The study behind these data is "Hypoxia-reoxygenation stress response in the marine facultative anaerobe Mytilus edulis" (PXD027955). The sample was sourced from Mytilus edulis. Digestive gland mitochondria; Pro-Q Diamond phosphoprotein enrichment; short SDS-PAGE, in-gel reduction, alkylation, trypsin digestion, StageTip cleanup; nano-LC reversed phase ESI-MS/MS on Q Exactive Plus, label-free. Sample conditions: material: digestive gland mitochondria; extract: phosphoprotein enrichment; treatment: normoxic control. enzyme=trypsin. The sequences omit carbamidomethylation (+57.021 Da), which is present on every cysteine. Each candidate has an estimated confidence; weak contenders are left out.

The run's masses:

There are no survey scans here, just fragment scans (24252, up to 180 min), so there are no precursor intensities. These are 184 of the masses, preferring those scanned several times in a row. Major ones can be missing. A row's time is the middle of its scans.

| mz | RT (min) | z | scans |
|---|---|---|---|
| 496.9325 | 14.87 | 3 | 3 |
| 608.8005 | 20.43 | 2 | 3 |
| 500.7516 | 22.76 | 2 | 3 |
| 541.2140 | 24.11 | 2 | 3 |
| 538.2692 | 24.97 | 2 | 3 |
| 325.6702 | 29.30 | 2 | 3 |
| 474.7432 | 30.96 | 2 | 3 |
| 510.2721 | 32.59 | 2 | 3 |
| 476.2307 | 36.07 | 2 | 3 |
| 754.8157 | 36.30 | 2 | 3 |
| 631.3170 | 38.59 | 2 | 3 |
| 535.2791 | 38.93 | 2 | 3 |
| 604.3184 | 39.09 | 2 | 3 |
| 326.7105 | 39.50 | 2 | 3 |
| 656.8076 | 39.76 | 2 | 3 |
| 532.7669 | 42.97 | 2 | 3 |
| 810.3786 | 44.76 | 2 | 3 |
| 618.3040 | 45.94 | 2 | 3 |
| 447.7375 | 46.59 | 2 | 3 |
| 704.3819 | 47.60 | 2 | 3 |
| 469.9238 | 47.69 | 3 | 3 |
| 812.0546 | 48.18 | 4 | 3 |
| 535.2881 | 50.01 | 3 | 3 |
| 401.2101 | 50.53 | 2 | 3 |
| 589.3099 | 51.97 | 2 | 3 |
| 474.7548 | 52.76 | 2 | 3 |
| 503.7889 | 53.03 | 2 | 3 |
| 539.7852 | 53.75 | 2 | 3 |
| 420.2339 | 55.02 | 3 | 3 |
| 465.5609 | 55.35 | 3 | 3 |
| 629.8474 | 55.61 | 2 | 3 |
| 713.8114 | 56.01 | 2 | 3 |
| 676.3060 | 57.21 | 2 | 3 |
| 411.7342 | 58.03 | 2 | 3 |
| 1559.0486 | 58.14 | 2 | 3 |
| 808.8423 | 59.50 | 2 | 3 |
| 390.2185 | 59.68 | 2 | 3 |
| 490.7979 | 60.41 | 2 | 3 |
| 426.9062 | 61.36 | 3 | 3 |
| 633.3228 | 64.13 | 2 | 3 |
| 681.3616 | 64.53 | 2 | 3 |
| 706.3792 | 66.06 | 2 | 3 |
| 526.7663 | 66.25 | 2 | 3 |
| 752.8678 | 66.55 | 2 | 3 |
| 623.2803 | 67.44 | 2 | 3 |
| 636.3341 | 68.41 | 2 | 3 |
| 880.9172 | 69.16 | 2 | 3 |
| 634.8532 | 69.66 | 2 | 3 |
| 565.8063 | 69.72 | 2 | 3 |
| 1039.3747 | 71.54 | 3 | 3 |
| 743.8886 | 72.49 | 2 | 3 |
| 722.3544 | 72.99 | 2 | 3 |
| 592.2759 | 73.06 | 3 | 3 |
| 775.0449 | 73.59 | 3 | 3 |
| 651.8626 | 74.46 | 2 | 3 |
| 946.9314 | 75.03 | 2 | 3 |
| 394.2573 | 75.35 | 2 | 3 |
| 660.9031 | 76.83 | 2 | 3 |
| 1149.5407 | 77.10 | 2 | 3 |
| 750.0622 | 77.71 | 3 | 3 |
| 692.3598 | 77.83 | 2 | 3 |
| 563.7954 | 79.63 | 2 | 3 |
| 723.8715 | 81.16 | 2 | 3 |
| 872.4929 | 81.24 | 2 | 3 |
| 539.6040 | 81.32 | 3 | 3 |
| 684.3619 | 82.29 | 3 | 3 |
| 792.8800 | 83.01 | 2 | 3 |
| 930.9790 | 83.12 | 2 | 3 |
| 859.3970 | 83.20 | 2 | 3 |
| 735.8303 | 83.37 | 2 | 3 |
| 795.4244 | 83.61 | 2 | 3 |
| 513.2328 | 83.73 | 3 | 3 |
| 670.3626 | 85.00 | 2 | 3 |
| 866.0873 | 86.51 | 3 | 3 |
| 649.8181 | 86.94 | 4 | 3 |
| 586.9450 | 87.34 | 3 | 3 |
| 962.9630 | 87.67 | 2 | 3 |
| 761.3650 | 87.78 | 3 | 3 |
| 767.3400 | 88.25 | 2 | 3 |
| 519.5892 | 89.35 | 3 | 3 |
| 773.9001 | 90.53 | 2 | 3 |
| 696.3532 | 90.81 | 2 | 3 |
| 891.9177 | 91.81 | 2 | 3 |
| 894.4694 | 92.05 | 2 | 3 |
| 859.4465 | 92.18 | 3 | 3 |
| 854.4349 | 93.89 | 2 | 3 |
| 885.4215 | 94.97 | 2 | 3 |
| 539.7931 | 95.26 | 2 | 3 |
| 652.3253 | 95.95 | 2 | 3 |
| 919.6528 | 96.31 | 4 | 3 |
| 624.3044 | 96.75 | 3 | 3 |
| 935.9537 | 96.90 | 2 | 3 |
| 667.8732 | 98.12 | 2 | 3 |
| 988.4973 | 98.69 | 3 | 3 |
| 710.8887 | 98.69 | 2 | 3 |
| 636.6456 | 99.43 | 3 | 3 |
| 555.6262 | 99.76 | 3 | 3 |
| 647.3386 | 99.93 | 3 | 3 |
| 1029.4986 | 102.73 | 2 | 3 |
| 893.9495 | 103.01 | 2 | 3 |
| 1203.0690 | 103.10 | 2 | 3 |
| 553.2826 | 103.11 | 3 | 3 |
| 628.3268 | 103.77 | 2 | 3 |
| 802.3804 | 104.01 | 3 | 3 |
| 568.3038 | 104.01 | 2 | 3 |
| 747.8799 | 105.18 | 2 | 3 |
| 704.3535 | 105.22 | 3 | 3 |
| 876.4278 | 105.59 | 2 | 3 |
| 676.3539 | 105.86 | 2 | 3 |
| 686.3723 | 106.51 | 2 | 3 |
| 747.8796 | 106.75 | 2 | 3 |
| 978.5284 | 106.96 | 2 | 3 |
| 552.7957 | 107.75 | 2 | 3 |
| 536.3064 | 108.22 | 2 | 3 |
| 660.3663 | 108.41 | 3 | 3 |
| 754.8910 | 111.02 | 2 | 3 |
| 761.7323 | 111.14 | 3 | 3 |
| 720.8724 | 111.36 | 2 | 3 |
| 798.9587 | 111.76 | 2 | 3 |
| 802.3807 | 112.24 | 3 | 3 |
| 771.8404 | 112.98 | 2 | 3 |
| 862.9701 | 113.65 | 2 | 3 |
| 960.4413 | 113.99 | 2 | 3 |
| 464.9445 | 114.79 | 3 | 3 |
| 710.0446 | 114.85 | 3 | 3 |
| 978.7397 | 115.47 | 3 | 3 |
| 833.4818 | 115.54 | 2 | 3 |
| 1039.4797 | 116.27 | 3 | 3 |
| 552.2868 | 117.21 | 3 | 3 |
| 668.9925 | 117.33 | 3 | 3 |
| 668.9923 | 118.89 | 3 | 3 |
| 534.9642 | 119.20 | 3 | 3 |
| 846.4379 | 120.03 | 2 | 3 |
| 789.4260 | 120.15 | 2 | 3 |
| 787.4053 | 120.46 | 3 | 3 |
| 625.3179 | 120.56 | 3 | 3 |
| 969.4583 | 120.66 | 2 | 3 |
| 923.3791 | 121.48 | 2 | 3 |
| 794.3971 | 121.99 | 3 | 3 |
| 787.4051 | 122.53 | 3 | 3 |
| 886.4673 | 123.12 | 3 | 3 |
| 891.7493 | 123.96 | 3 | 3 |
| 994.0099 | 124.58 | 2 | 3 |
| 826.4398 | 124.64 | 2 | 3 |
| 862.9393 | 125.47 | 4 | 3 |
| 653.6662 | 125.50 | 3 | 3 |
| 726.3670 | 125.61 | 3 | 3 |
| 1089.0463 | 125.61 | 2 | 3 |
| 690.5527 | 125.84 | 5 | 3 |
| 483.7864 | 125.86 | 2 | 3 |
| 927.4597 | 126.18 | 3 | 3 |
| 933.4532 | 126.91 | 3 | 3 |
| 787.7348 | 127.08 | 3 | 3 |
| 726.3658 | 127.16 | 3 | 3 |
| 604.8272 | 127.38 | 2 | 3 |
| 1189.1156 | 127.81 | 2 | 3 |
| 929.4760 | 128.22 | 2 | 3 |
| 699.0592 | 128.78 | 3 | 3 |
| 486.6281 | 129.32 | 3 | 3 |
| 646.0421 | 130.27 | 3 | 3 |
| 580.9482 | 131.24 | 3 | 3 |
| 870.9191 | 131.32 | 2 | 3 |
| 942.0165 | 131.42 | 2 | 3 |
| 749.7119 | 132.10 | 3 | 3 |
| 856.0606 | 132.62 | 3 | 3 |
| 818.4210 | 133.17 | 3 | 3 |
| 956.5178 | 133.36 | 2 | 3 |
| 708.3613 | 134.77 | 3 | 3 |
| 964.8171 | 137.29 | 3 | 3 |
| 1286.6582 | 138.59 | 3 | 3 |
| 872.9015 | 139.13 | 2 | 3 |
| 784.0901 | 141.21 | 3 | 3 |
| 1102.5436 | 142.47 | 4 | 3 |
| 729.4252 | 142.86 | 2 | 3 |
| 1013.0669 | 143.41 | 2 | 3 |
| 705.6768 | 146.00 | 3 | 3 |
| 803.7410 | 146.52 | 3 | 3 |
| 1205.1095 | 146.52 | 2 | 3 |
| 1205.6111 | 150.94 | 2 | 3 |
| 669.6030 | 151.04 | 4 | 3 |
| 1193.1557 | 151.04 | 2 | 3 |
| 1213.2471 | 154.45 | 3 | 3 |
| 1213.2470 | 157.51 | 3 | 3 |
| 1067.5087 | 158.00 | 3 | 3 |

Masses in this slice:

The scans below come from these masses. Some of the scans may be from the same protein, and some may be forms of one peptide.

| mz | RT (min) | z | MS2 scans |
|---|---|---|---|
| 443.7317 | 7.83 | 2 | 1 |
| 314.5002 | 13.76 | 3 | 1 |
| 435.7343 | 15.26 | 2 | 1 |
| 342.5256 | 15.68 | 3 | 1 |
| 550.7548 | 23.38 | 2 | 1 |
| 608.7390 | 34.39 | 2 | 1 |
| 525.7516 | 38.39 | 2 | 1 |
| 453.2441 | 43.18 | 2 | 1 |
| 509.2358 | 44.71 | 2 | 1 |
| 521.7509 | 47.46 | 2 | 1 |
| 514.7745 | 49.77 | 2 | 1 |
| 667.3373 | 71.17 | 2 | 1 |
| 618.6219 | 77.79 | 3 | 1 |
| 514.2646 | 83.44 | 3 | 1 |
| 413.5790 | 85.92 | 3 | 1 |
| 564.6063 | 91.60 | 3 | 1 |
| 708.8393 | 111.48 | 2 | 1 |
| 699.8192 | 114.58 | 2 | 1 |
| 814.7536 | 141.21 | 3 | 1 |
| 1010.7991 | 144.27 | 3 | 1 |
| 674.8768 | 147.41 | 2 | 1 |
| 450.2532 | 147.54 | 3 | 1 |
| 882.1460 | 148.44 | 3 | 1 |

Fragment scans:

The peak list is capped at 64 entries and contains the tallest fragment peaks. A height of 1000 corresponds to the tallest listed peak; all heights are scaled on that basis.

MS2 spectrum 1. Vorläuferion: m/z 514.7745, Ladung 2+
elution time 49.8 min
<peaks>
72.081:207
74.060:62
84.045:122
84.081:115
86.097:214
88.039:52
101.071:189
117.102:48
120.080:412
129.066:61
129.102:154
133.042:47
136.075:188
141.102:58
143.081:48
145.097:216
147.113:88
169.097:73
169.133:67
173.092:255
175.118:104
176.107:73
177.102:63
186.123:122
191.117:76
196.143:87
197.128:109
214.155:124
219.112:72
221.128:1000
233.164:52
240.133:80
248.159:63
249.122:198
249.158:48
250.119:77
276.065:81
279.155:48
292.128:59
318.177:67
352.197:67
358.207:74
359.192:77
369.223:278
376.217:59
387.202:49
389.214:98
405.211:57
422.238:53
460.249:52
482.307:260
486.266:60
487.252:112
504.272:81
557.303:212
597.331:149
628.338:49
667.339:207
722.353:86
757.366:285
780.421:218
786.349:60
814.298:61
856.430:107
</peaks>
Fragment ions:
m/z 147.113: y1 +K
m/z 248.159: y2 +T
m/z 376.217: y3 +Q
m/z 504.272: y4 +Q
m/z 667.339: y5 +Y
m/z 780.421: y6 +L
m/z 249.122: b2 +TF
m/z 129.102: y1-H2O
m/z 358.207: y3-H2O
m/z 359.192: y3-NH3
m/z 486.266: y4-H2O
m/z 487.252: y4-NH3
m/z 74.060: a1
m/z 221.128: a2
m/z 405.211: internal LYQ
m/z 84.045: immonium Q-NH3
m/z 84.081: immonium K-NH3
m/z 86.097: immonium L/I
m/z 101.071: immonium Q
m/z 120.080: immonium F
m/z 136.075: immonium Y
Interpretation: TFLYQQTK, secure
Likely also present: TAVCDIPPR, charge 2, m/z 514.76; its peaks: b2 173.092, y1 175.118, y3 369.223, y4 482.307, y5 597.331, y6 757.366, y7 856.430

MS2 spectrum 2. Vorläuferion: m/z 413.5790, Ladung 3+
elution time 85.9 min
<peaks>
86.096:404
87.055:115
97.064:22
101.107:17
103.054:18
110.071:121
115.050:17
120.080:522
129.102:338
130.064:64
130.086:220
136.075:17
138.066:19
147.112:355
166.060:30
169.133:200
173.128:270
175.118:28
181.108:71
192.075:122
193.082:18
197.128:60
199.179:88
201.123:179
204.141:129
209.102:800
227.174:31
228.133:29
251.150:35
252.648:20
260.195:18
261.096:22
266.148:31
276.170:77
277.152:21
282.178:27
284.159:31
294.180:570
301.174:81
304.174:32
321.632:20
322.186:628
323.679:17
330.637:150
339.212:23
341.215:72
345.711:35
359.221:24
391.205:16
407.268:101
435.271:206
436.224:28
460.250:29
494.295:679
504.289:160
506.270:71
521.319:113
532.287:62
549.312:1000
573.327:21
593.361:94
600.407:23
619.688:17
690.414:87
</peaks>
Fragment ions:
m/z 147.112: y1 +K
m/z 294.180: y2 +F
m/z 494.295: y4 +SL
m/z 593.361: y5 +V
m/z 690.414: y6 +P
m/z 345.711: y6²⁺
m/z 209.102: b2 +AH
m/z 322.186: b3 +L
m/z 435.271: b4 +I
m/z 549.312: b5 +N
m/z 129.102: y1-H2O
m/z 130.086: y1-NH3
m/z 276.170: y2-H2O
m/z 277.152: y2-NH3
m/z 304.174: b3-H2O
m/z 532.287: b5-NH3
m/z 181.108: a2
m/z 521.319: a5
m/z 169.133: internal PV-CO
m/z 173.128: internal SL-CO
m/z 197.128: internal PV
m/z 199.179: internal LI-CO
m/z 201.123: internal SL
m/z 227.174: internal LI
m/z 228.133: internal IN
m/z 251.150: internal HL
m/z 266.148: internal PVS-H2O
m/z 284.159: internal PVS
m/z 341.215: internal LIN
m/z 86.096: immonium L/I
m/z 87.055: immonium N
m/z 101.107: immonium K
m/z 110.071: immonium H
m/z 120.080: immonium F
Interpretation: AHLINPVSLFK, secure

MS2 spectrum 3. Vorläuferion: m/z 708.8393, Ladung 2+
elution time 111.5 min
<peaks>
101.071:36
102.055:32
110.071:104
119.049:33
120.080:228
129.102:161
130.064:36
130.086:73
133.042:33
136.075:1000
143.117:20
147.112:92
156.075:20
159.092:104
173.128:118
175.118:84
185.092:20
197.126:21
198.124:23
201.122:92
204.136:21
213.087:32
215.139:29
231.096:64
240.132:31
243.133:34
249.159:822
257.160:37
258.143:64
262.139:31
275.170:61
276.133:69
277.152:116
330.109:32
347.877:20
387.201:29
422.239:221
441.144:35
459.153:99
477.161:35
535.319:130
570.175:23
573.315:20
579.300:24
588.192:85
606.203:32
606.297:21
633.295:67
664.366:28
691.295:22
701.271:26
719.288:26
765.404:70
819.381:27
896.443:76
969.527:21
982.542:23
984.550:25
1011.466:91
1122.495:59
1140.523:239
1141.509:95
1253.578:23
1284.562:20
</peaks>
Fragment ions:
m/z 147.112: y1 +K
m/z 275.170: y2 +Q
m/z 422.239: y3 +F
m/z 535.319: y4 +I
m/z 664.366: y5 +E
m/z 765.404: y6 +T
m/z 896.443: y7 +M
m/z 1011.466: y8 +D
m/z 1140.523: y9 +E
m/z 1253.578: y10 +I
m/z 277.152: b2 +YI
m/z 129.102: y1-H2O
m/z 130.086: y1-NH3
m/z 257.160: y2-H2O
m/z 258.143: y2-NH3
m/z 1122.495: y9-H2O
m/z 249.159: a2
m/z 213.087: internal TE-H2O
m/z 215.139: internal IE-CO
m/z 231.096: internal TE
m/z 243.133: internal IE
m/z 276.133: internal FQ
m/z 477.161: internal EDMT
m/z 101.071: immonium Q
m/z 102.055: immonium E
m/z 120.080: immonium F
m/z 136.075: immonium Y
Interpretation: YIEDMTEIFQK, secure

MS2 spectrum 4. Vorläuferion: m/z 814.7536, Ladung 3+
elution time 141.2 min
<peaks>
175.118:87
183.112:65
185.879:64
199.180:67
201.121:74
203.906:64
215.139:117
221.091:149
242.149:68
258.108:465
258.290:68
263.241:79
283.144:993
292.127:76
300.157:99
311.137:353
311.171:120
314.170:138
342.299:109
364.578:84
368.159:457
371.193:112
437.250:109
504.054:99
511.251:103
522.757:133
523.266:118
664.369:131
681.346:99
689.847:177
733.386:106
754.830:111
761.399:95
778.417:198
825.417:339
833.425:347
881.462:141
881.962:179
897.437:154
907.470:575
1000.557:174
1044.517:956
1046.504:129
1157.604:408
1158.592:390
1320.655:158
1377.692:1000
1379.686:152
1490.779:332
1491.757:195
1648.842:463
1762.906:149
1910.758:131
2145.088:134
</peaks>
Fragment ions:
m/z 175.118: y1 +R
m/z 437.250: y3 +VY
m/z 664.369: y5 +NI
m/z 778.417: y6 +N
m/z 907.470: y7 +E
m/z 1044.517: y8 +H
m/z 522.757: y8²⁺
m/z 1157.604: y9 +L
m/z 1320.655: y10 +Y
m/z 1377.692: y11 +G
m/z 1490.779: y12 +L
m/z 1648.842: y14 +SA
m/z 881.462: y15²⁺ +I
m/z 311.137: b2 +FY
m/z 368.159: b3 +G
m/z 761.399: y6-NH3
m/z 283.144: a2
m/z 183.112: internal IS-H2O
m/z 201.121: internal IS
m/z 221.091: internal YG
m/z 242.149: internal ALG
m/z 258.108: internal GAE
m/z 292.127: internal YGA
m/z 314.170: internal AEI
m/z 371.193: internal GAEI
m/z 881.962: y15²⁺ 13C
Interpretation: FYGAEIISALGYLHENNIVYR, secure

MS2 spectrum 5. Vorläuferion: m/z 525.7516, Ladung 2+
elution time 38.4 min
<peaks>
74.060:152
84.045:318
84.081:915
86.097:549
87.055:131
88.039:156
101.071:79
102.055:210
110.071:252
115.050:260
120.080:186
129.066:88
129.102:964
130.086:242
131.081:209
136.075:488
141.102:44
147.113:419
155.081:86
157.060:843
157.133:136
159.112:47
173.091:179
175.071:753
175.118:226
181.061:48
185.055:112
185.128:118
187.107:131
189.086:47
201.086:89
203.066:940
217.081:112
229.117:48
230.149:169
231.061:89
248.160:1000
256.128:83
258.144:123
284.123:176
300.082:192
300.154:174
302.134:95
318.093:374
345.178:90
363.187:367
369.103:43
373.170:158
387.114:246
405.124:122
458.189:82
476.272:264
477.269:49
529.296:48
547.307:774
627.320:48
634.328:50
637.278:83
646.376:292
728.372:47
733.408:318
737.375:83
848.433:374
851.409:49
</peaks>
Fragment ions:
m/z 147.113: y1 +K
m/z 248.160: y2 +T
m/z 363.187: y3 +D
m/z 476.272: y4 +L
m/z 547.307: y5 +A
m/z 646.376: y6 +V
m/z 733.408: y7 +S
m/z 848.433: y8 +D
m/z 203.066: b2 +SD
m/z 318.093: b3 +D
m/z 405.124: b4 +S
m/z 129.102: y1-H2O
m/z 130.086: y1-NH3
m/z 230.149: y2-H2O
m/z 345.178: y3-H2O
m/z 529.296: y5-H2O
m/z 185.055: b2-H2O
m/z 300.082: b3-H2O
m/z 387.114: b4-H2O
m/z 175.071: a2
m/z 157.133: internal AL-CO
m/z 159.112: internal SV-CO
m/z 185.128: internal AL
m/z 187.107: internal SV
m/z 189.086: internal DT-CO
m/z 217.081: internal DT
m/z 229.117: internal LD
m/z 231.061: internal DD
m/z 258.144: internal SVA
m/z 284.123: internal DSV-H2O
m/z 300.154: internal ALD
m/z 302.134: internal DSV
m/z 373.170: internal DSVA
m/z 74.060: immonium T
m/z 84.081: immonium K-NH3
m/z 86.097: immonium L/I
m/z 88.039: immonium D
Interpretation: SDDSVALDTK, secure

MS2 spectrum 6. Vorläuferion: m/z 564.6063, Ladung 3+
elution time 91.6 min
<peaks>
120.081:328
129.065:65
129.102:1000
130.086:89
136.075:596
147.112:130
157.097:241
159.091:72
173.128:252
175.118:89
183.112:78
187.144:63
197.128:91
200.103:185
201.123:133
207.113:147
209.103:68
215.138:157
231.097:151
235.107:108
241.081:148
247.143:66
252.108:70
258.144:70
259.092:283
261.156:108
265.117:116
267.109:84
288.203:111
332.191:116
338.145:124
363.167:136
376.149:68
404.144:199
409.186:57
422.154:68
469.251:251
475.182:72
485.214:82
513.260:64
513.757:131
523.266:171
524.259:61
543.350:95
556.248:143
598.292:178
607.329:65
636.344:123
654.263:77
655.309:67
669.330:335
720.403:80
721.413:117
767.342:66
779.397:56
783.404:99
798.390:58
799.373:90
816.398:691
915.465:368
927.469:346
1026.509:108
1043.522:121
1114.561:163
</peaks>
Fragment ions:
m/z 147.112: y1 +K
m/z 261.156: y2 +N
m/z 332.191: y3 +A
m/z 469.251: y4 +H
m/z 598.292: y5 +E
m/z 669.330: y6 +A
m/z 816.398: y7 +F
m/z 915.465: y8 +V
m/z 1043.522: y9 +Q
m/z 1114.561: y10 +A
m/z 157.097: b2 +GV
m/z 130.086: y1-NH3
m/z 798.390: y7-H2O
m/z 799.373: y7-NH3
m/z 513.260: y9-H2O²⁺
m/z 513.757: y9-NH3²⁺
m/z 129.102: a2
m/z 258.144: a3
m/z 200.103: internal AQ
m/z 207.113: internal YA-CO
m/z 209.103: internal HA
m/z 231.097: internal EE-CO
m/z 235.107: internal YA
m/z 241.081: internal EE-H2O
m/z 247.143: internal VF
m/z 259.092: internal EE
m/z 267.109: internal EH
m/z 338.145: internal AEH
m/z 363.167: internal YAQ
m/z 404.144: internal EEY-H2O
m/z 422.154: internal EEY
m/z 485.214: internal FAEH
m/z 120.081: immonium F
m/z 136.075: immonium Y
Interpretation: GVEEYAQVFAEHANK, secure

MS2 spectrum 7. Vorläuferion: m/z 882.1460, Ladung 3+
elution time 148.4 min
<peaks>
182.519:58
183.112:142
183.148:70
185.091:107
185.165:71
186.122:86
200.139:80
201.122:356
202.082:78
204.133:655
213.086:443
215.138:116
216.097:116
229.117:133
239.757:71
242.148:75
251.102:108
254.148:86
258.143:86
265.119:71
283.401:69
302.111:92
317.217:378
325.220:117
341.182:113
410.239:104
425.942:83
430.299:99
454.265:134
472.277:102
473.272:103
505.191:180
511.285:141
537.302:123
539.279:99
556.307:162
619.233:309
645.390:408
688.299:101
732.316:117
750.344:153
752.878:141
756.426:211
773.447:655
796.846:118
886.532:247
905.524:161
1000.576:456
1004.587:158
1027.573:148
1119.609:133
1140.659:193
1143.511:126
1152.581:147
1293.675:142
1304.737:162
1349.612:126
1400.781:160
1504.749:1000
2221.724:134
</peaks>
Fragment ions:
m/z 204.133: y2 +GK
m/z 317.217: y3 +L
m/z 430.299: y4 +L
m/z 645.390: y6 +NT
m/z 773.447: y7 +Q
m/z 886.532: y8 +I
m/z 1000.576: y9 +N
m/z 1504.749: y13
m/z 752.878: y13²⁺
m/z 201.122: b2 +LS
m/z 472.277: b5 +LSA
m/z 1027.573: b11
m/z 1140.659: b12 +L
m/z 186.122: y2-H2O
m/z 756.426: y7-NH3
m/z 556.307: y10-H2O²⁺
m/z 183.112: b2-H2O
m/z 454.265: b5-H2O
m/z 185.091: internal PD-CO
m/z 213.086: internal PD
m/z 215.138: internal TL
m/z 216.097: internal NT
m/z 242.148: internal IQ
m/z 258.143: internal LGS
m/z 505.191: internal PDYE
m/z 619.233: internal PDYEN
m/z 732.316: internal PDYENI
Interpretation: LSLSALGSLANLPDYENIQNTLLGK, probable

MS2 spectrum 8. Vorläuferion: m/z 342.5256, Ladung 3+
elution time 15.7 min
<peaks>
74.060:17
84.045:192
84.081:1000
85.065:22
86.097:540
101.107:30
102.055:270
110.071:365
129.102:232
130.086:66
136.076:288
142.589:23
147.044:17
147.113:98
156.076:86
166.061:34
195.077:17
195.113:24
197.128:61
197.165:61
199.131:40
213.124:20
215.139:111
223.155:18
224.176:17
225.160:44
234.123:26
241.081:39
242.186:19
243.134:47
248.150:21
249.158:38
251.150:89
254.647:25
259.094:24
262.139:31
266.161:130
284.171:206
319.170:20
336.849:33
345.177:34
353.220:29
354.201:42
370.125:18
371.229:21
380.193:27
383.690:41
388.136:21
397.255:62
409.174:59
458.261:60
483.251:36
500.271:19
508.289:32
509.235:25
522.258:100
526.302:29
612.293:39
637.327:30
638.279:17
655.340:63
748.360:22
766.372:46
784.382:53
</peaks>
Fragment ions:
m/z 147.113: y1 +K
m/z 74.060: y1²⁺
m/z 284.171: y2 +H
m/z 142.589: y2²⁺
m/z 397.255: y3 +I
m/z 199.131: y3²⁺
m/z 526.302: y4 +E
m/z 655.340: y5 +E
m/z 784.382: y6 +E
m/z 242.186: b2 +KL
m/z 371.229: b3 +E
m/z 500.271: b4 +E
m/z 129.102: y1-H2O
m/z 130.086: y1-NH3
m/z 266.161: y2-H2O
m/z 508.289: y4-H2O
m/z 254.647: y4-H2O²⁺
m/z 637.327: y5-H2O
m/z 319.170: y5-H2O²⁺
m/z 766.372: y6-H2O
m/z 383.690: y6-H2O²⁺
m/z 224.176: b2-H2O
m/z 225.160: b2-NH3
m/z 353.220: b3-H2O
m/z 354.201: b3-NH3
m/z 612.293: b5-NH3
m/z 101.107: a1
m/z 336.849: precursor-NH3³⁺
m/z 370.125: internal EEE-H2O
m/z 380.193: internal EIH
m/z 388.136: internal EEE
m/z 509.235: internal EEIH
m/z 84.045: immonium E-H2O
m/z 84.081: immonium K-NH3
m/z 86.097: immonium L/I
m/z 102.055: immonium E
m/z 110.071: immonium H
Interpretation: KLEEEIHK, secure

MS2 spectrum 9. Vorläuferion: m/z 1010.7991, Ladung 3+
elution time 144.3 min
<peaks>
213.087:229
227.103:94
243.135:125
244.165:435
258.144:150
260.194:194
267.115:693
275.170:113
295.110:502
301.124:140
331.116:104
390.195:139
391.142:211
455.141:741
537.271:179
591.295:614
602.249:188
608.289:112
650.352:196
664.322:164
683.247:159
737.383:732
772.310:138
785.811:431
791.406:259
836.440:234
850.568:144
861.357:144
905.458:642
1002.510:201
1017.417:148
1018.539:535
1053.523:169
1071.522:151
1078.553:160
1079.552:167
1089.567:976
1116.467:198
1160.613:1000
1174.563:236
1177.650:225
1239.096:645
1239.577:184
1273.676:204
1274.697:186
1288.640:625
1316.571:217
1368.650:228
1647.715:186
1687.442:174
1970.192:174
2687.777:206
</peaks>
Fragment ions:
m/z 260.194: y2 +LK
m/z 591.295: y5 +SDE
m/z 791.406: y7 +SI
m/z 905.458: y8 +N
m/z 1018.539: y9 +I
m/z 1089.567: y10 +A
m/z 1160.613: y11 +A
m/z 1273.676: y12 +I
m/z 1174.563: y20²⁺
m/z 1239.096: y21²⁺ +E
m/z 1288.640: y22²⁺ +V
m/z 1368.650: y23²⁺ +C
m/z 295.110: b2 +M(ox)F
m/z 455.141: b3 +C
m/z 683.247: b5 +VE
m/z 391.142: b3-CH4SO
m/z 267.115: a2
m/z 243.135: internal EL
Interpretation: M(ox)FCVESQ(deam)EEREEWIAAINSISDELK, uncertain; else M(ox)FCVESQEEREEWIAAINSISDELK at M+1, outside chance

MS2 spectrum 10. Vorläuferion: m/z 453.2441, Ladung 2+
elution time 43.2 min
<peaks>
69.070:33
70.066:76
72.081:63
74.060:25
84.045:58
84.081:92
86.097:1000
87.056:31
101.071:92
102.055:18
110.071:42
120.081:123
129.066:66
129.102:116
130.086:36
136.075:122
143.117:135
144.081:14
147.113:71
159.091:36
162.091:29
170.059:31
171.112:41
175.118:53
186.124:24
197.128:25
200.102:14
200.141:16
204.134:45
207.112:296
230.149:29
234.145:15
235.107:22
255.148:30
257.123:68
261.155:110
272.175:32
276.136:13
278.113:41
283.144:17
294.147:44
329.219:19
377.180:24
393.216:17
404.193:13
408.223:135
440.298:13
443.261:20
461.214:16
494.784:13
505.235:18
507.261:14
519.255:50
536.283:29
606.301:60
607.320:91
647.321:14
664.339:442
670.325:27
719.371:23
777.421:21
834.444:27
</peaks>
Fragment ions:
m/z 147.113: y1 +K
m/z 204.134: y2 +G
m/z 261.155: y3 +G
m/z 408.223: y4 +F
m/z 536.283: y5 +Q
m/z 607.320: y6 +A
m/z 664.339: y7 +G
m/z 777.421: y8 +I
m/z 834.444: y9 +G
m/z 129.066: b2 +AG
m/z 129.102: y1-H2O
m/z 130.086: y1-NH3
m/z 186.124: y2-H2O
m/z 519.255: y5-NH3
m/z 101.071: a2
m/z 143.117: internal GI-CO
m/z 171.112: internal GI
m/z 200.102: internal AQ
m/z 257.123: internal GAQ
m/z 276.136: internal QF
m/z 404.193: internal GAQF
m/z 84.045: immonium Q-NH3
m/z 84.081: immonium K-NH3
m/z 86.097: immonium L/I
m/z 120.081: immonium F
Interpretation: AGIGAQFGGK, secure

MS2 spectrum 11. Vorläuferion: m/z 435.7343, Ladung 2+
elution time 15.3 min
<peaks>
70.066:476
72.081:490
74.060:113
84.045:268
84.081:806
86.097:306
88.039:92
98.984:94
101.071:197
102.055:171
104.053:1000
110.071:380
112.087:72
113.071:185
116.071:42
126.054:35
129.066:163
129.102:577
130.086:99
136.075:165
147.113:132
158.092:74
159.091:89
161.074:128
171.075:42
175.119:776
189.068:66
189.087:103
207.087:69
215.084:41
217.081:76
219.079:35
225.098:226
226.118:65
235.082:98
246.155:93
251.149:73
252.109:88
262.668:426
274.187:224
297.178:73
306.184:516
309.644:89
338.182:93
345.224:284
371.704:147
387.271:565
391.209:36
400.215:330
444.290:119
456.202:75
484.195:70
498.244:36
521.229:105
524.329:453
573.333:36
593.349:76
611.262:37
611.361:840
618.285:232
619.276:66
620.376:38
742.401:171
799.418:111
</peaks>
Fragment ions:
m/z 175.119: y1 +R
m/z 274.187: y2 +V
m/z 387.271: y3 +I
m/z 524.329: y4 +H
m/z 262.668: y4²⁺
m/z 611.361: y5 +S
m/z 306.184: y5²⁺
m/z 742.401: y6 +M
m/z 371.704: y6²⁺
m/z 799.418: y7 +G
m/z 400.215: y7²⁺
m/z 129.066: b2 +AG
m/z 484.195: b5 +MSH
m/z 158.092: y1-NH3
m/z 593.349: y5-H2O
m/z 297.178: y5-H2O²⁺
m/z 391.209: y7-H2O²⁺
m/z 101.071: a2
m/z 456.202: a5
m/z 161.074: internal GM-CO
m/z 189.068: internal GM
m/z 207.087: internal SH-H2O
m/z 219.079: internal MS
m/z 225.098: internal SH
m/z 251.149: internal HI
m/z 338.182: internal SHI
m/z 72.081: immonium V
m/z 86.097: immonium L/I
m/z 104.053: immonium M
m/z 110.071: immonium H
m/z 112.087: immonium R-NH3
Interpretation: AGMSHIVR, secure

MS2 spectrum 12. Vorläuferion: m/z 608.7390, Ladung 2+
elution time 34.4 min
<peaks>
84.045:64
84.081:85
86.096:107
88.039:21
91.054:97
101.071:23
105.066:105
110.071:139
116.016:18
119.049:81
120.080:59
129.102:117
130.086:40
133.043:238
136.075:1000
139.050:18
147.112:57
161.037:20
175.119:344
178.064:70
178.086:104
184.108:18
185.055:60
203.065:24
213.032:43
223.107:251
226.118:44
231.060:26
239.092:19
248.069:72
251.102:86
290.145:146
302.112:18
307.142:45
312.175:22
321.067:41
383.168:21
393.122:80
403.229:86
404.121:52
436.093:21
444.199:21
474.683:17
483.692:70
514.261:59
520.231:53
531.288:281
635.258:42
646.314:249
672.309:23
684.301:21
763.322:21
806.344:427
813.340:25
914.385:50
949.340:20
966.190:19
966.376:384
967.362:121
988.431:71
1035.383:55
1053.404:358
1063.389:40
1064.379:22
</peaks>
Fragment ions:
m/z 175.119: y1 +R
m/z 290.145: y2 +D
m/z 403.229: y3 +I
m/z 531.288: y4 +Q
m/z 646.314: y5 +D
m/z 806.344: y6 +C
m/z 966.376: y7 +C
m/z 483.692: y7²⁺
m/z 1053.404: y8 +S
m/z 251.102: b2 +YS
m/z 514.261: y4-NH3
m/z 949.340: y7-NH3
m/z 474.683: y7-H2O²⁺
m/z 393.122: b3-H2O
m/z 223.107: a2
m/z 248.069: internal SC
m/z 321.067: internal CC
m/z 404.121: internal CDQ
m/z 436.093: internal CCD
m/z 84.045: immonium Q-NH3
m/z 86.096: immonium L/I
m/z 88.039: immonium D
m/z 101.071: immonium Q
m/z 133.043: immonium C(cam)
m/z 136.075: immonium Y
Interpretation: YSCCDQIDR, secure

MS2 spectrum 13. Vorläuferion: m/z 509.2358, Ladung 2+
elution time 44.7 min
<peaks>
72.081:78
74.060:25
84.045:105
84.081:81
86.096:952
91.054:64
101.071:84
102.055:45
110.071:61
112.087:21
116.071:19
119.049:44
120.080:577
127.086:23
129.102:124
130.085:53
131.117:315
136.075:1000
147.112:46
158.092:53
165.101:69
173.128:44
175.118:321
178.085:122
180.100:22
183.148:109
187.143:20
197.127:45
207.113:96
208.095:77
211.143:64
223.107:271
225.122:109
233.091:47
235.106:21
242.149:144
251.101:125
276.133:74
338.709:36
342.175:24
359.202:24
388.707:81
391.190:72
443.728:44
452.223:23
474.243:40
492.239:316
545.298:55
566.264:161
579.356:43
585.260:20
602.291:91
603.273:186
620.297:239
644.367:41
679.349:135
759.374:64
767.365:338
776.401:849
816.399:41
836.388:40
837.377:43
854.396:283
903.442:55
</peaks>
Fragment ions:
m/z 175.118: y1 +R
m/z 391.190: y3 +TD
m/z 492.239: y4 +T
m/z 620.297: y5 +Q
m/z 767.365: y6 +F
m/z 854.396: y7 +S
m/z 251.101: b2 +YS
m/z 158.092: y1-NH3
m/z 602.291: y5-H2O
m/z 603.273: y5-NH3
m/z 836.388: y7-H2O
m/z 837.377: y7-NH3
m/z 233.091: b2-H2O
m/z 223.107: a2
m/z 207.113: internal SF-CO
m/z 235.106: internal SF
m/z 276.133: internal FQ
m/z 74.060: immonium T
m/z 84.045: immonium Q-NH3
m/z 101.071: immonium Q
m/z 112.087: immonium R-NH3
m/z 120.080: immonium F
m/z 136.075: immonium Y
Interpretation: YSFQTTDR, secure
Likely also present: LQPLNNYR, charge 2, m/z 509.28; its peaks: b2 242.149, y3 452.223, y4 566.264, y5 679.349, y6 776.401

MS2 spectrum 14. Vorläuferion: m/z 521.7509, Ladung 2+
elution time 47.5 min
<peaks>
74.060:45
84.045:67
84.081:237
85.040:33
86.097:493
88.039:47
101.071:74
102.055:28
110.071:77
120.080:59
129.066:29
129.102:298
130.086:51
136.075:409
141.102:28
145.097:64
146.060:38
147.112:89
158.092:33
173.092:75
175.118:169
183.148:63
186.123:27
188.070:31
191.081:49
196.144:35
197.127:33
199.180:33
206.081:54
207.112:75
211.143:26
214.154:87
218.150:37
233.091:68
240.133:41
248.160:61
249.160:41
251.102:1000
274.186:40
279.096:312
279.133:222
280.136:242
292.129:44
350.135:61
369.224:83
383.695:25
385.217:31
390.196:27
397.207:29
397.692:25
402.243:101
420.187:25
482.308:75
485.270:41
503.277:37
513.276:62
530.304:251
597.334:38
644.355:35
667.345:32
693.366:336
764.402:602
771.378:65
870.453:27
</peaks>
Fragment ions:
m/z 175.118: y1 +R
m/z 274.186: y2 +V
m/z 402.243: y3 +Q
m/z 530.304: y4 +Q
m/z 693.366: y5 +Y
m/z 764.402: y6 +A
m/z 279.096: b2 +DY
m/z 350.135: b3 +A
m/z 158.092: y1-NH3
m/z 385.217: y3-NH3
m/z 513.276: y4-NH3
m/z 88.039: a1
m/z 251.102: a2
m/z 292.129: internal YQ
m/z 420.187: internal YQQ
m/z 84.045: immonium Q-NH3
m/z 101.071: immonium Q
m/z 136.075: immonium Y
Interpretation: DYAYQQVR, secure

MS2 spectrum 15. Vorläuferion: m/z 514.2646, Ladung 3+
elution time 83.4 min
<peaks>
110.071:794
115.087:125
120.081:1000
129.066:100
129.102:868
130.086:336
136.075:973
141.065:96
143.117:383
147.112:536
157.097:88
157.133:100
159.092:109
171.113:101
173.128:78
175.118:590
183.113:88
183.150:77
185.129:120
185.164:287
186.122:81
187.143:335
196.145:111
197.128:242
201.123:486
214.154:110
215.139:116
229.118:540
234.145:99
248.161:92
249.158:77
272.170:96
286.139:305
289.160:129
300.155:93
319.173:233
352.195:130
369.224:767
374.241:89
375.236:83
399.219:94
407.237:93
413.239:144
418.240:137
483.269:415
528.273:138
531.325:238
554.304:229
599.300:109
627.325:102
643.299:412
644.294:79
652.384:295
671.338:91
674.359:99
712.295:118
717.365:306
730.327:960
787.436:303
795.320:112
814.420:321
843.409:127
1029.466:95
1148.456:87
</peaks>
Fragment ions:
m/z 175.118: y1 +R
m/z 272.170: y2 +P
m/z 369.224: y3 +P
m/z 483.269: y4 +N
m/z 643.299: y5 +C
m/z 730.327: y6 +S
m/z 843.409: y7 +L
m/z 1029.466: y9 +DA
m/z 229.118: b2 +VE
m/z 413.239: b4 +IA
m/z 627.325: b6 +VD
m/z 352.195: y3-NH3
m/z 201.123: a2
m/z 286.139: internal AVD
m/z 300.155: internal DAL
Interpretation: VEIAVDALSCNPPR, secure

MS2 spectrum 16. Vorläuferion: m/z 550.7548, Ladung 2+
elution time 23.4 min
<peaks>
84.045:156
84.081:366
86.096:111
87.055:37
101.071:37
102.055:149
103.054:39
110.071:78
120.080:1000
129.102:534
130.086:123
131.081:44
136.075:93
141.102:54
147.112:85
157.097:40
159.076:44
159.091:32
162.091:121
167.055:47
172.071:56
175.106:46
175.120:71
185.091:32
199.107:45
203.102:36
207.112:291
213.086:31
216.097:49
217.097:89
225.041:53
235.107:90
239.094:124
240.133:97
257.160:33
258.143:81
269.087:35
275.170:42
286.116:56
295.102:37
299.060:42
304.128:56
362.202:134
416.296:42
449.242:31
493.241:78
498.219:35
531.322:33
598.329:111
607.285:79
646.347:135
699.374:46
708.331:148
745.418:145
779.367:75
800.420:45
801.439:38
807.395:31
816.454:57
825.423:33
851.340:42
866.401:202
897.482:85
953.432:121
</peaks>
Fragment ions:
m/z 147.112: y1 +K
m/z 275.170: y2 +Q
m/z 362.202: y3 +S
m/z 493.241: y4 +M
m/z 607.285: y5 +N
m/z 708.331: y6 +T
m/z 779.367: y7 +A
m/z 866.401: y8 +S
m/z 953.432: y9 +S
m/z 235.107: b2 +FS
m/z 129.102: y1-H2O
m/z 130.086: y1-NH3
m/z 257.160: y2-H2O
m/z 258.143: y2-NH3
m/z 217.097: b2-H2O
m/z 304.128: b3-H2O
m/z 207.112: a2
m/z 131.081: internal SA-CO
m/z 159.076: internal SA
m/z 216.097: internal TN
m/z 84.045: immonium Q-NH3
m/z 84.081: immonium K-NH3
m/z 87.055: immonium N
m/z 101.071: immonium Q
m/z 120.080: immonium F
Interpretation: FSSATNMSQK, secure

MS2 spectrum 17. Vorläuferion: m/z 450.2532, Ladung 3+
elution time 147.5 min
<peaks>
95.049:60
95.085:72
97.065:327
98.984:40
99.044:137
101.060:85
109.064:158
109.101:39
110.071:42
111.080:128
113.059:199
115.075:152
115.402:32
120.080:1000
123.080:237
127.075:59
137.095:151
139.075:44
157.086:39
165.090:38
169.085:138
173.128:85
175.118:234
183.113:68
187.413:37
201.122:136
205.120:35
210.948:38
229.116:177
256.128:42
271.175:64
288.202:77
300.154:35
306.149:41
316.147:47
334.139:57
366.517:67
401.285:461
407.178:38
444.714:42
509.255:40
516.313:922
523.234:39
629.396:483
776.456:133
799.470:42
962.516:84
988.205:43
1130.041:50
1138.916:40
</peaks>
Fragment ions:
m/z 175.118: y1 +R
m/z 288.202: y2 +I
m/z 401.285: y3 +L
m/z 516.313: y4 +D
m/z 629.396: y5 +L
m/z 776.456: y6 +F
m/z 962.516: y8 +DA
m/z 271.175: y2-NH3
m/z 256.128: b3-H2O
m/z 173.128: internal SI-CO
m/z 183.113: internal SI-H2O
m/z 201.122: internal SI
m/z 229.116: internal ID
m/z 300.154: internal IDA
m/z 316.147: internal SID
m/z 334.139: internal DAF
m/z 120.080: immonium F
Interpretation: VSSIDAFLDLIR, secure

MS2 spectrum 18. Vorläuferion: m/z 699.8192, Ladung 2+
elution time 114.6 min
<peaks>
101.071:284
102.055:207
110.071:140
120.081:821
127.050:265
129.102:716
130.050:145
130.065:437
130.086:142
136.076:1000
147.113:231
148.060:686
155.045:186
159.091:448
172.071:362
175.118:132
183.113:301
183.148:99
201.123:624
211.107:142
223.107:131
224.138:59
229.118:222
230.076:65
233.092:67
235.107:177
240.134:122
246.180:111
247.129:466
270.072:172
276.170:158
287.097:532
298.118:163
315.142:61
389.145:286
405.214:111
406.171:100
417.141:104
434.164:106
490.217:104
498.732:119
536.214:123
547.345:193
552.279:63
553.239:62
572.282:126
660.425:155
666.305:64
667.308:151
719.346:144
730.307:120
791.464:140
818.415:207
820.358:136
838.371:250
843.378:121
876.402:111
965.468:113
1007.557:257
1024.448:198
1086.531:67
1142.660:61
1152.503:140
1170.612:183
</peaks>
Fragment ions:
m/z 148.060: y1 +E
m/z 247.129: y2 +V
m/z 965.468: y7
m/z 172.071: b2 +GN
m/z 287.097: b3 +D
m/z 434.164: b4 +F
m/z 838.371: b7 +FKE
m/z 1024.448: b8 +W
m/z 1152.503: b9 +Q
m/z 130.050: y1-H2O
m/z 229.118: y2-H2O
m/z 155.045: b2-NH3
m/z 270.072: b3-NH3
m/z 417.141: b4-NH3
m/z 820.358: b7-H2O
m/z 406.171: a4
m/z 405.214: internal FKE
m/z 552.279: internal FFKE
m/z 572.282: internal KEWQ
m/z 101.071: immonium Q
m/z 102.055: immonium E
m/z 120.081: immonium F
m/z 159.091: immonium W
Interpretation: GNDFFKEWQVE, secure

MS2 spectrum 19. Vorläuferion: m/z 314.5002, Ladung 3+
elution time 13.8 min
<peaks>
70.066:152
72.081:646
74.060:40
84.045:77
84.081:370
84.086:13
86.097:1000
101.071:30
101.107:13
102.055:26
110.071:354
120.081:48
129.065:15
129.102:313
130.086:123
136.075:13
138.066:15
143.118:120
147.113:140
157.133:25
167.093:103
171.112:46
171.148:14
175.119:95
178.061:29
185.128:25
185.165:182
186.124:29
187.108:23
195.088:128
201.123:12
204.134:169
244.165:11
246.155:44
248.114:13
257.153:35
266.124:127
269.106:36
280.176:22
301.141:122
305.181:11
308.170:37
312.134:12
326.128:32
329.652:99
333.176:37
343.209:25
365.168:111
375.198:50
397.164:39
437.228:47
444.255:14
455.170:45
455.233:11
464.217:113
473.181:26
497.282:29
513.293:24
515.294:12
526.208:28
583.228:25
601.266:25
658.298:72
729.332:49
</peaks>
Fragment ions:
m/z 147.113: y1 +K
m/z 74.060: y1²⁺
m/z 204.134: y2 +G
m/z 333.176: y3 +E
m/z 167.093: y3²⁺
m/z 464.217: y4 +M
m/z 301.141: y5²⁺ +H
m/z 658.298: y6 +G
m/z 329.652: y6²⁺
m/z 729.332: y7 +A
m/z 365.168: y7²⁺
m/z 129.102: y1-H2O
m/z 130.086: y1-NH3
m/z 186.124: y2-H2O
m/z 187.108: y2-NH3
m/z 185.165: a2
m/z 101.071: internal AG-CO
m/z 129.065: internal AG
m/z 143.118: internal VA-CO
m/z 171.112: internal VA
m/z 195.088: internal GH
m/z 266.124: internal AGH
m/z 269.106: internal HM
m/z 326.128: internal GHM
m/z 397.164: internal AGHM
m/z 455.170: internal GHME
m/z 72.081: immonium V
m/z 84.045: immonium E-H2O
m/z 84.081: immonium K-NH3
m/z 86.097: immonium L/I
m/z 101.107: immonium K
m/z 102.055: immonium E
m/z 110.071: immonium H
Interpretation: LVAGHMEGK, secure

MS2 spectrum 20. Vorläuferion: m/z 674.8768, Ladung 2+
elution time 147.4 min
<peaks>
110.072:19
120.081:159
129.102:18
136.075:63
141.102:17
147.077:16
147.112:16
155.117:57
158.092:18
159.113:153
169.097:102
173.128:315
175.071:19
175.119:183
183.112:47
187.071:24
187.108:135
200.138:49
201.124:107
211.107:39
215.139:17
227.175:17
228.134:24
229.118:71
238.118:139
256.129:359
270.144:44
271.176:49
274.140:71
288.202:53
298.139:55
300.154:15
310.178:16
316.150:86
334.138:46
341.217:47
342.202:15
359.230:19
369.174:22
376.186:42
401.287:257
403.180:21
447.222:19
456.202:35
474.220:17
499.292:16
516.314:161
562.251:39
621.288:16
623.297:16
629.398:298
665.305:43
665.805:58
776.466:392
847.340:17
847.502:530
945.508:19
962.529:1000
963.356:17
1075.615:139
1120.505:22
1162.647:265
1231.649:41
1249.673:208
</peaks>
Same neutral mass as scan 17, at another charge and at about the same time. Shared peaks include scan 17's y1, y2, y3, y4, y5, y6 and y8.
Fragment ions:
m/z 175.119: y1 +R
m/z 288.202: y2 +I
m/z 401.287: y3 +L
m/z 516.314: y4 +D
m/z 629.398: y5 +L
m/z 776.466: y6 +F
m/z 847.502: y7 +A
m/z 962.529: y8 +D
m/z 1075.615: y9 +I
m/z 1162.647: y10 +S
m/z 1249.673: y11 +S
m/z 187.108: b2 +VS
m/z 274.140: b3 +S
m/z 158.092: y1-NH3
m/z 271.176: y2-NH3
m/z 499.292: y4-NH3
m/z 945.508: y8-NH3
m/z 169.097: b2-H2O
m/z 256.129: b3-H2O
m/z 159.113: a2
m/z 147.077: internal SS-CO
m/z 173.128: internal SI-CO
m/z 175.071: internal SS
m/z 183.112: internal SI-H2O
m/z 187.071: internal DA
m/z 201.124: internal SI
m/z 227.175: internal LI
m/z 229.118: internal ID
m/z 298.139: internal SID-H2O
m/z 300.154: internal IDA
m/z 316.150: internal SID
m/z 334.138: internal DAF
m/z 342.202: internal LDL
m/z 376.186: internal FLD
m/z 403.180: internal SSID
m/z 447.222: internal IDAF
m/z 120.081: immonium F
Interpretation: VSSIDAFLDLIR, secure

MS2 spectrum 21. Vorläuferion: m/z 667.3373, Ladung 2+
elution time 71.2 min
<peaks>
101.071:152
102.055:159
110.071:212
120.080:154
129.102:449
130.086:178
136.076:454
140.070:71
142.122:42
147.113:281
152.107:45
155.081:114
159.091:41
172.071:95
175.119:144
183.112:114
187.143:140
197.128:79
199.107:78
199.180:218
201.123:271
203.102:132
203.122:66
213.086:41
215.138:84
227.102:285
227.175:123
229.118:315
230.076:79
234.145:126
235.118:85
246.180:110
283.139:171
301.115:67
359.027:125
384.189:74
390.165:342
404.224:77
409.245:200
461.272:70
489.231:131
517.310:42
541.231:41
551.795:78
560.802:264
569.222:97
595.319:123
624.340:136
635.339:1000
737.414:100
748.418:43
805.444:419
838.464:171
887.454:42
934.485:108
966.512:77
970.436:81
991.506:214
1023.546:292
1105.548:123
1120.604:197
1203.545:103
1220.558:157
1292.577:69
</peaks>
Fragment ions:
m/z 147.113: y1 +K
m/z 246.180: y2 +V
m/z 409.245: y3 +Y
m/z 635.339: y5 +PE
m/z 748.418: y6 +L
m/z 805.444: y7 +G
m/z 934.485: y8 +E
m/z 991.506: y9 +G
m/z 1105.548: y10 +N
m/z 229.118: b2 +ID
m/z 129.102: y1-H2O
m/z 130.086: y1-NH3
m/z 1203.545: y11-NH3
m/z 569.222: b6-NH3
m/z 201.123: a2
m/z 172.071: internal NG
m/z 199.107: internal PE-CO
m/z 227.102: internal PE
m/z 230.076: internal DN
m/z 301.115: internal NGE
m/z 390.165: internal PEY
m/z 489.231: internal PEYV
m/z 102.055: immonium E
m/z 136.076: immonium Y
Interpretation: IDNGEGLPEYVK, secure

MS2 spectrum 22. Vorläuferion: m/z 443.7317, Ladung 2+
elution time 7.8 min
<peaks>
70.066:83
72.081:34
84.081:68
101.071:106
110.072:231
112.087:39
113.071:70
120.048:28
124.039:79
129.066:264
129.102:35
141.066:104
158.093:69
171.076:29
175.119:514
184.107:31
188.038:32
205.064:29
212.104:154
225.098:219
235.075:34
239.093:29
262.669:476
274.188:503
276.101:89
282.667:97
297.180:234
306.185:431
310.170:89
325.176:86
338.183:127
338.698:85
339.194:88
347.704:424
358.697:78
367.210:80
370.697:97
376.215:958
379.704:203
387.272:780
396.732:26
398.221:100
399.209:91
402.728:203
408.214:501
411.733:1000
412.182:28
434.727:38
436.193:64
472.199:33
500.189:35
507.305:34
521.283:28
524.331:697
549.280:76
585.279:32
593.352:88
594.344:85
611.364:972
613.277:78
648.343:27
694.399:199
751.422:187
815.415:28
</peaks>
Relative to scan 11, this peptide measures about 15.99 Da heavier. Shared peaks include that scan's b2, y1, y2, y3, y4, y4²⁺, y5 and y5²⁺. Moved by the same mass, divided by the ion's charge: scan 11's b5 to 500.189, y6²⁺ to 379.704, y7 to 815.415, y7²⁺ to 408.214.
Fragment ions:
m/z 175.119: y1 +R
m/z 274.188: y2 +V
m/z 387.272: y3 +I
m/z 524.331: y4 +H
m/z 262.669: y4²⁺
m/z 611.364: y5 +S
m/z 306.185: y5²⁺
m/z 379.704: y6²⁺ +M(ox)
m/z 815.415: y7 +G
m/z 408.214: y7²⁺
m/z 129.066: b2 +AG
m/z 276.101: b3 +M(ox)
m/z 500.189: b5 +SH
m/z 613.277: b6 +I
m/z 158.093: y1-NH3
m/z 507.305: y4-NH3
m/z 593.352: y5-H2O
m/z 297.180: y5-H2O²⁺
m/z 694.399: y6-CH4SO
m/z 347.704: y6-CH4SO²⁺
m/z 370.697: y6-H2O²⁺
m/z 751.422: y7-CH4SO
m/z 376.215: y7-CH4SO²⁺
m/z 399.209: y7-H2O²⁺
m/z 212.104: b3-CH4SO
m/z 436.193: b5-CH4SO
m/z 549.280: b6-CH4SO
m/z 648.343: b7-CH4SO
m/z 101.071: a2
m/z 472.199: a5
m/z 585.279: a6
m/z 411.733: precursor-CH4SO²⁺
m/z 434.727: precursor-H2O²⁺
m/z 205.064: internal GM(ox)
m/z 225.098: internal SH
m/z 235.075: internal M(ox)S
m/z 338.183: internal SHI
m/z 72.081: immonium V
m/z 110.072: immonium H
m/z 112.087: immonium R-NH3
Interpretation: AGM(ox)SHIVR, secure

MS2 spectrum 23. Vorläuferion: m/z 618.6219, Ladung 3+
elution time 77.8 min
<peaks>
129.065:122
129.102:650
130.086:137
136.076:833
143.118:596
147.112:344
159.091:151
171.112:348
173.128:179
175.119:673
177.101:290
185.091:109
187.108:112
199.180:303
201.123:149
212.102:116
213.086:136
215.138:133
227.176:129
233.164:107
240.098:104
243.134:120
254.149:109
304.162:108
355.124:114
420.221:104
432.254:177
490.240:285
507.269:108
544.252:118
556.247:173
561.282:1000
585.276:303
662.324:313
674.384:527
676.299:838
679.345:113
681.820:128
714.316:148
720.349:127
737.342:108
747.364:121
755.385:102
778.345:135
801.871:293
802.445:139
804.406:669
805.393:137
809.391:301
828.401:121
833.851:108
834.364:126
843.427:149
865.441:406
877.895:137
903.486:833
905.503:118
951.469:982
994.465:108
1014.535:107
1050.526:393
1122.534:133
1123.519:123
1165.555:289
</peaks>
Fragment ions:
m/z 175.119: y1 +R
m/z 304.162: y2 +E
m/z 490.240: y3 +W
m/z 561.282: y4 +A
m/z 676.299: y5 +D
m/z 804.406: y6 +K
m/z 951.469: y7 +F
m/z 1050.526: y8 +V
m/z 1165.555: y9 +D
m/z 778.345: y12²⁺ +ENM(ox)
m/z 877.895: y14²⁺ +AQ
m/z 171.112: b2 +VA
m/z 544.252: y4-NH3
m/z 833.851: y13-NH3²⁺
m/z 143.118: a2
m/z 159.091: immonium W
Interpretation: VAQENM(ox)DVFKDAWER, secure

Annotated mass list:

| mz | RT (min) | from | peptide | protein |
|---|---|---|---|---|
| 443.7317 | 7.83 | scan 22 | AGM(ox)SHIVR | RP-L3e (A0A8S3S6J4) |
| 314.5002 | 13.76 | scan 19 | LVAGHMEGK | PDP (A0A8S3TES0) |
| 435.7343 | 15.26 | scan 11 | AGMSHIVR | RP-L3e (A0A8S3S6J4) |
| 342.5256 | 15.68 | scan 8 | KLEEEIHK | E4.2.1.2A (A0A8S3SXM3) |
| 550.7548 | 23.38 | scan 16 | FSSATNMSQK | Major facilitator superfamily domain-containing protein 10 (A0A8S3R271) |
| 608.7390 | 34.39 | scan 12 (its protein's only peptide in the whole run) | YSCCDQIDR | Uncharacterized protein (A0A8S3QTR5) (rests on one peptide) |
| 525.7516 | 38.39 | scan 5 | SDDSVALDTK | PACSIN (A0A8S3SMM5) |
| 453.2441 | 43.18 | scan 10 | AGIGAQFGGK | E4.2.1.2A (A0A8S3SXM3) |
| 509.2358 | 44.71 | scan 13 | YSFQTTDR | non-specific serine/threonine protein kinase (A0A8S3S4F5) |
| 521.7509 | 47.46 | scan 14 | DYAYQQVR | CTNNA (A0A8S3RZT4) |
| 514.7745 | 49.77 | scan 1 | TFLYQQTK | E4.2.1.2A (A0A8S3SXM3) |
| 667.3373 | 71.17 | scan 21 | IDNGEGLPEYVK | E4.2.1.2A (A0A8S3SXM3) |
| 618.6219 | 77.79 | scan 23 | VAQENM(ox)DVFKDAWER | CTNNA (A0A8S3RZT4) |
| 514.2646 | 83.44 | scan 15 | VEIAVDALSCNPPR | CTNNA (A0A8S3RZT4) |
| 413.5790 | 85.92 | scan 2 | AHLINPVSLFK | Major facilitator superfamily domain-containing protein 10 (A0A8S3R271) |
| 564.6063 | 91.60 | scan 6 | GVEEYAQVFAEHANK | CTNNA (A0A8S3RZT4) |
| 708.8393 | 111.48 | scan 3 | YIEDMTEIFQK | PACSIN (A0A8S3SMM5) |
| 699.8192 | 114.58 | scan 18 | GNDFFKEWQVE | a variant or close relative of E4.2.1.2A (A0A8S3SXM3) |
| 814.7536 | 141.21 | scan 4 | FYGAEIISALGYLHENNIVYR | non-specific serine/threonine protein kinase (A0A8S3S4F5) |
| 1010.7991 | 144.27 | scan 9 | M(ox)FCVESQ(deam)EEREEWIAAINSISDELK (uncertain) | non-specific serine/threonine protein kinase (A0A8S3S4F5), if the peptide is right |
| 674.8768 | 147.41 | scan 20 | VSSIDAFLDLIR | Amino acid transporter (A0A8S3VD63) |
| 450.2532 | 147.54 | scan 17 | VSSIDAFLDLIR | Amino acid transporter (A0A8S3VD63) |
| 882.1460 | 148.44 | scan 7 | LSLSALGSLANLPDYENIQNTLLGK | Mitochondrial-processing peptidase subunit alpha (A0A8S3U0A7) |

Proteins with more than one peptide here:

- Scans 1, 8, 10, 18 and 21: 5 peptides of E4.2.1.2A (MEDL_34923, A0A8S3SXM3) or of its close relatives.
- Scans 2 and 16: 2 peptides of Major facilitator superfamily domain-containing protein 10 (MEDL_15853, A0A8S3R271). These scans cover residues 237-257 of its 378 residues.
- Scans 3 and 5: 2 peptides of PACSIN (MEDL_31775, A0A8S3SMM5). These scans cover residues 167-176 and 211-221 of its 580 residues.
- Scans 4 and 13: 2 peptides of non-specific serine/threonine protein kinase (MEDL_25752, A0A8S3S4F5). These scans cover residues 186-193 and 223-243 of its 472 residues. Scan 9 may belong here too.
- Scans 6, 14, 15 and 23: 4 peptides of CTNNA (MEDL_25726, A0A8S3RZT4). These scans cover residues 155-162, 326-340, 390-404 and 502-515 of its 817 residues.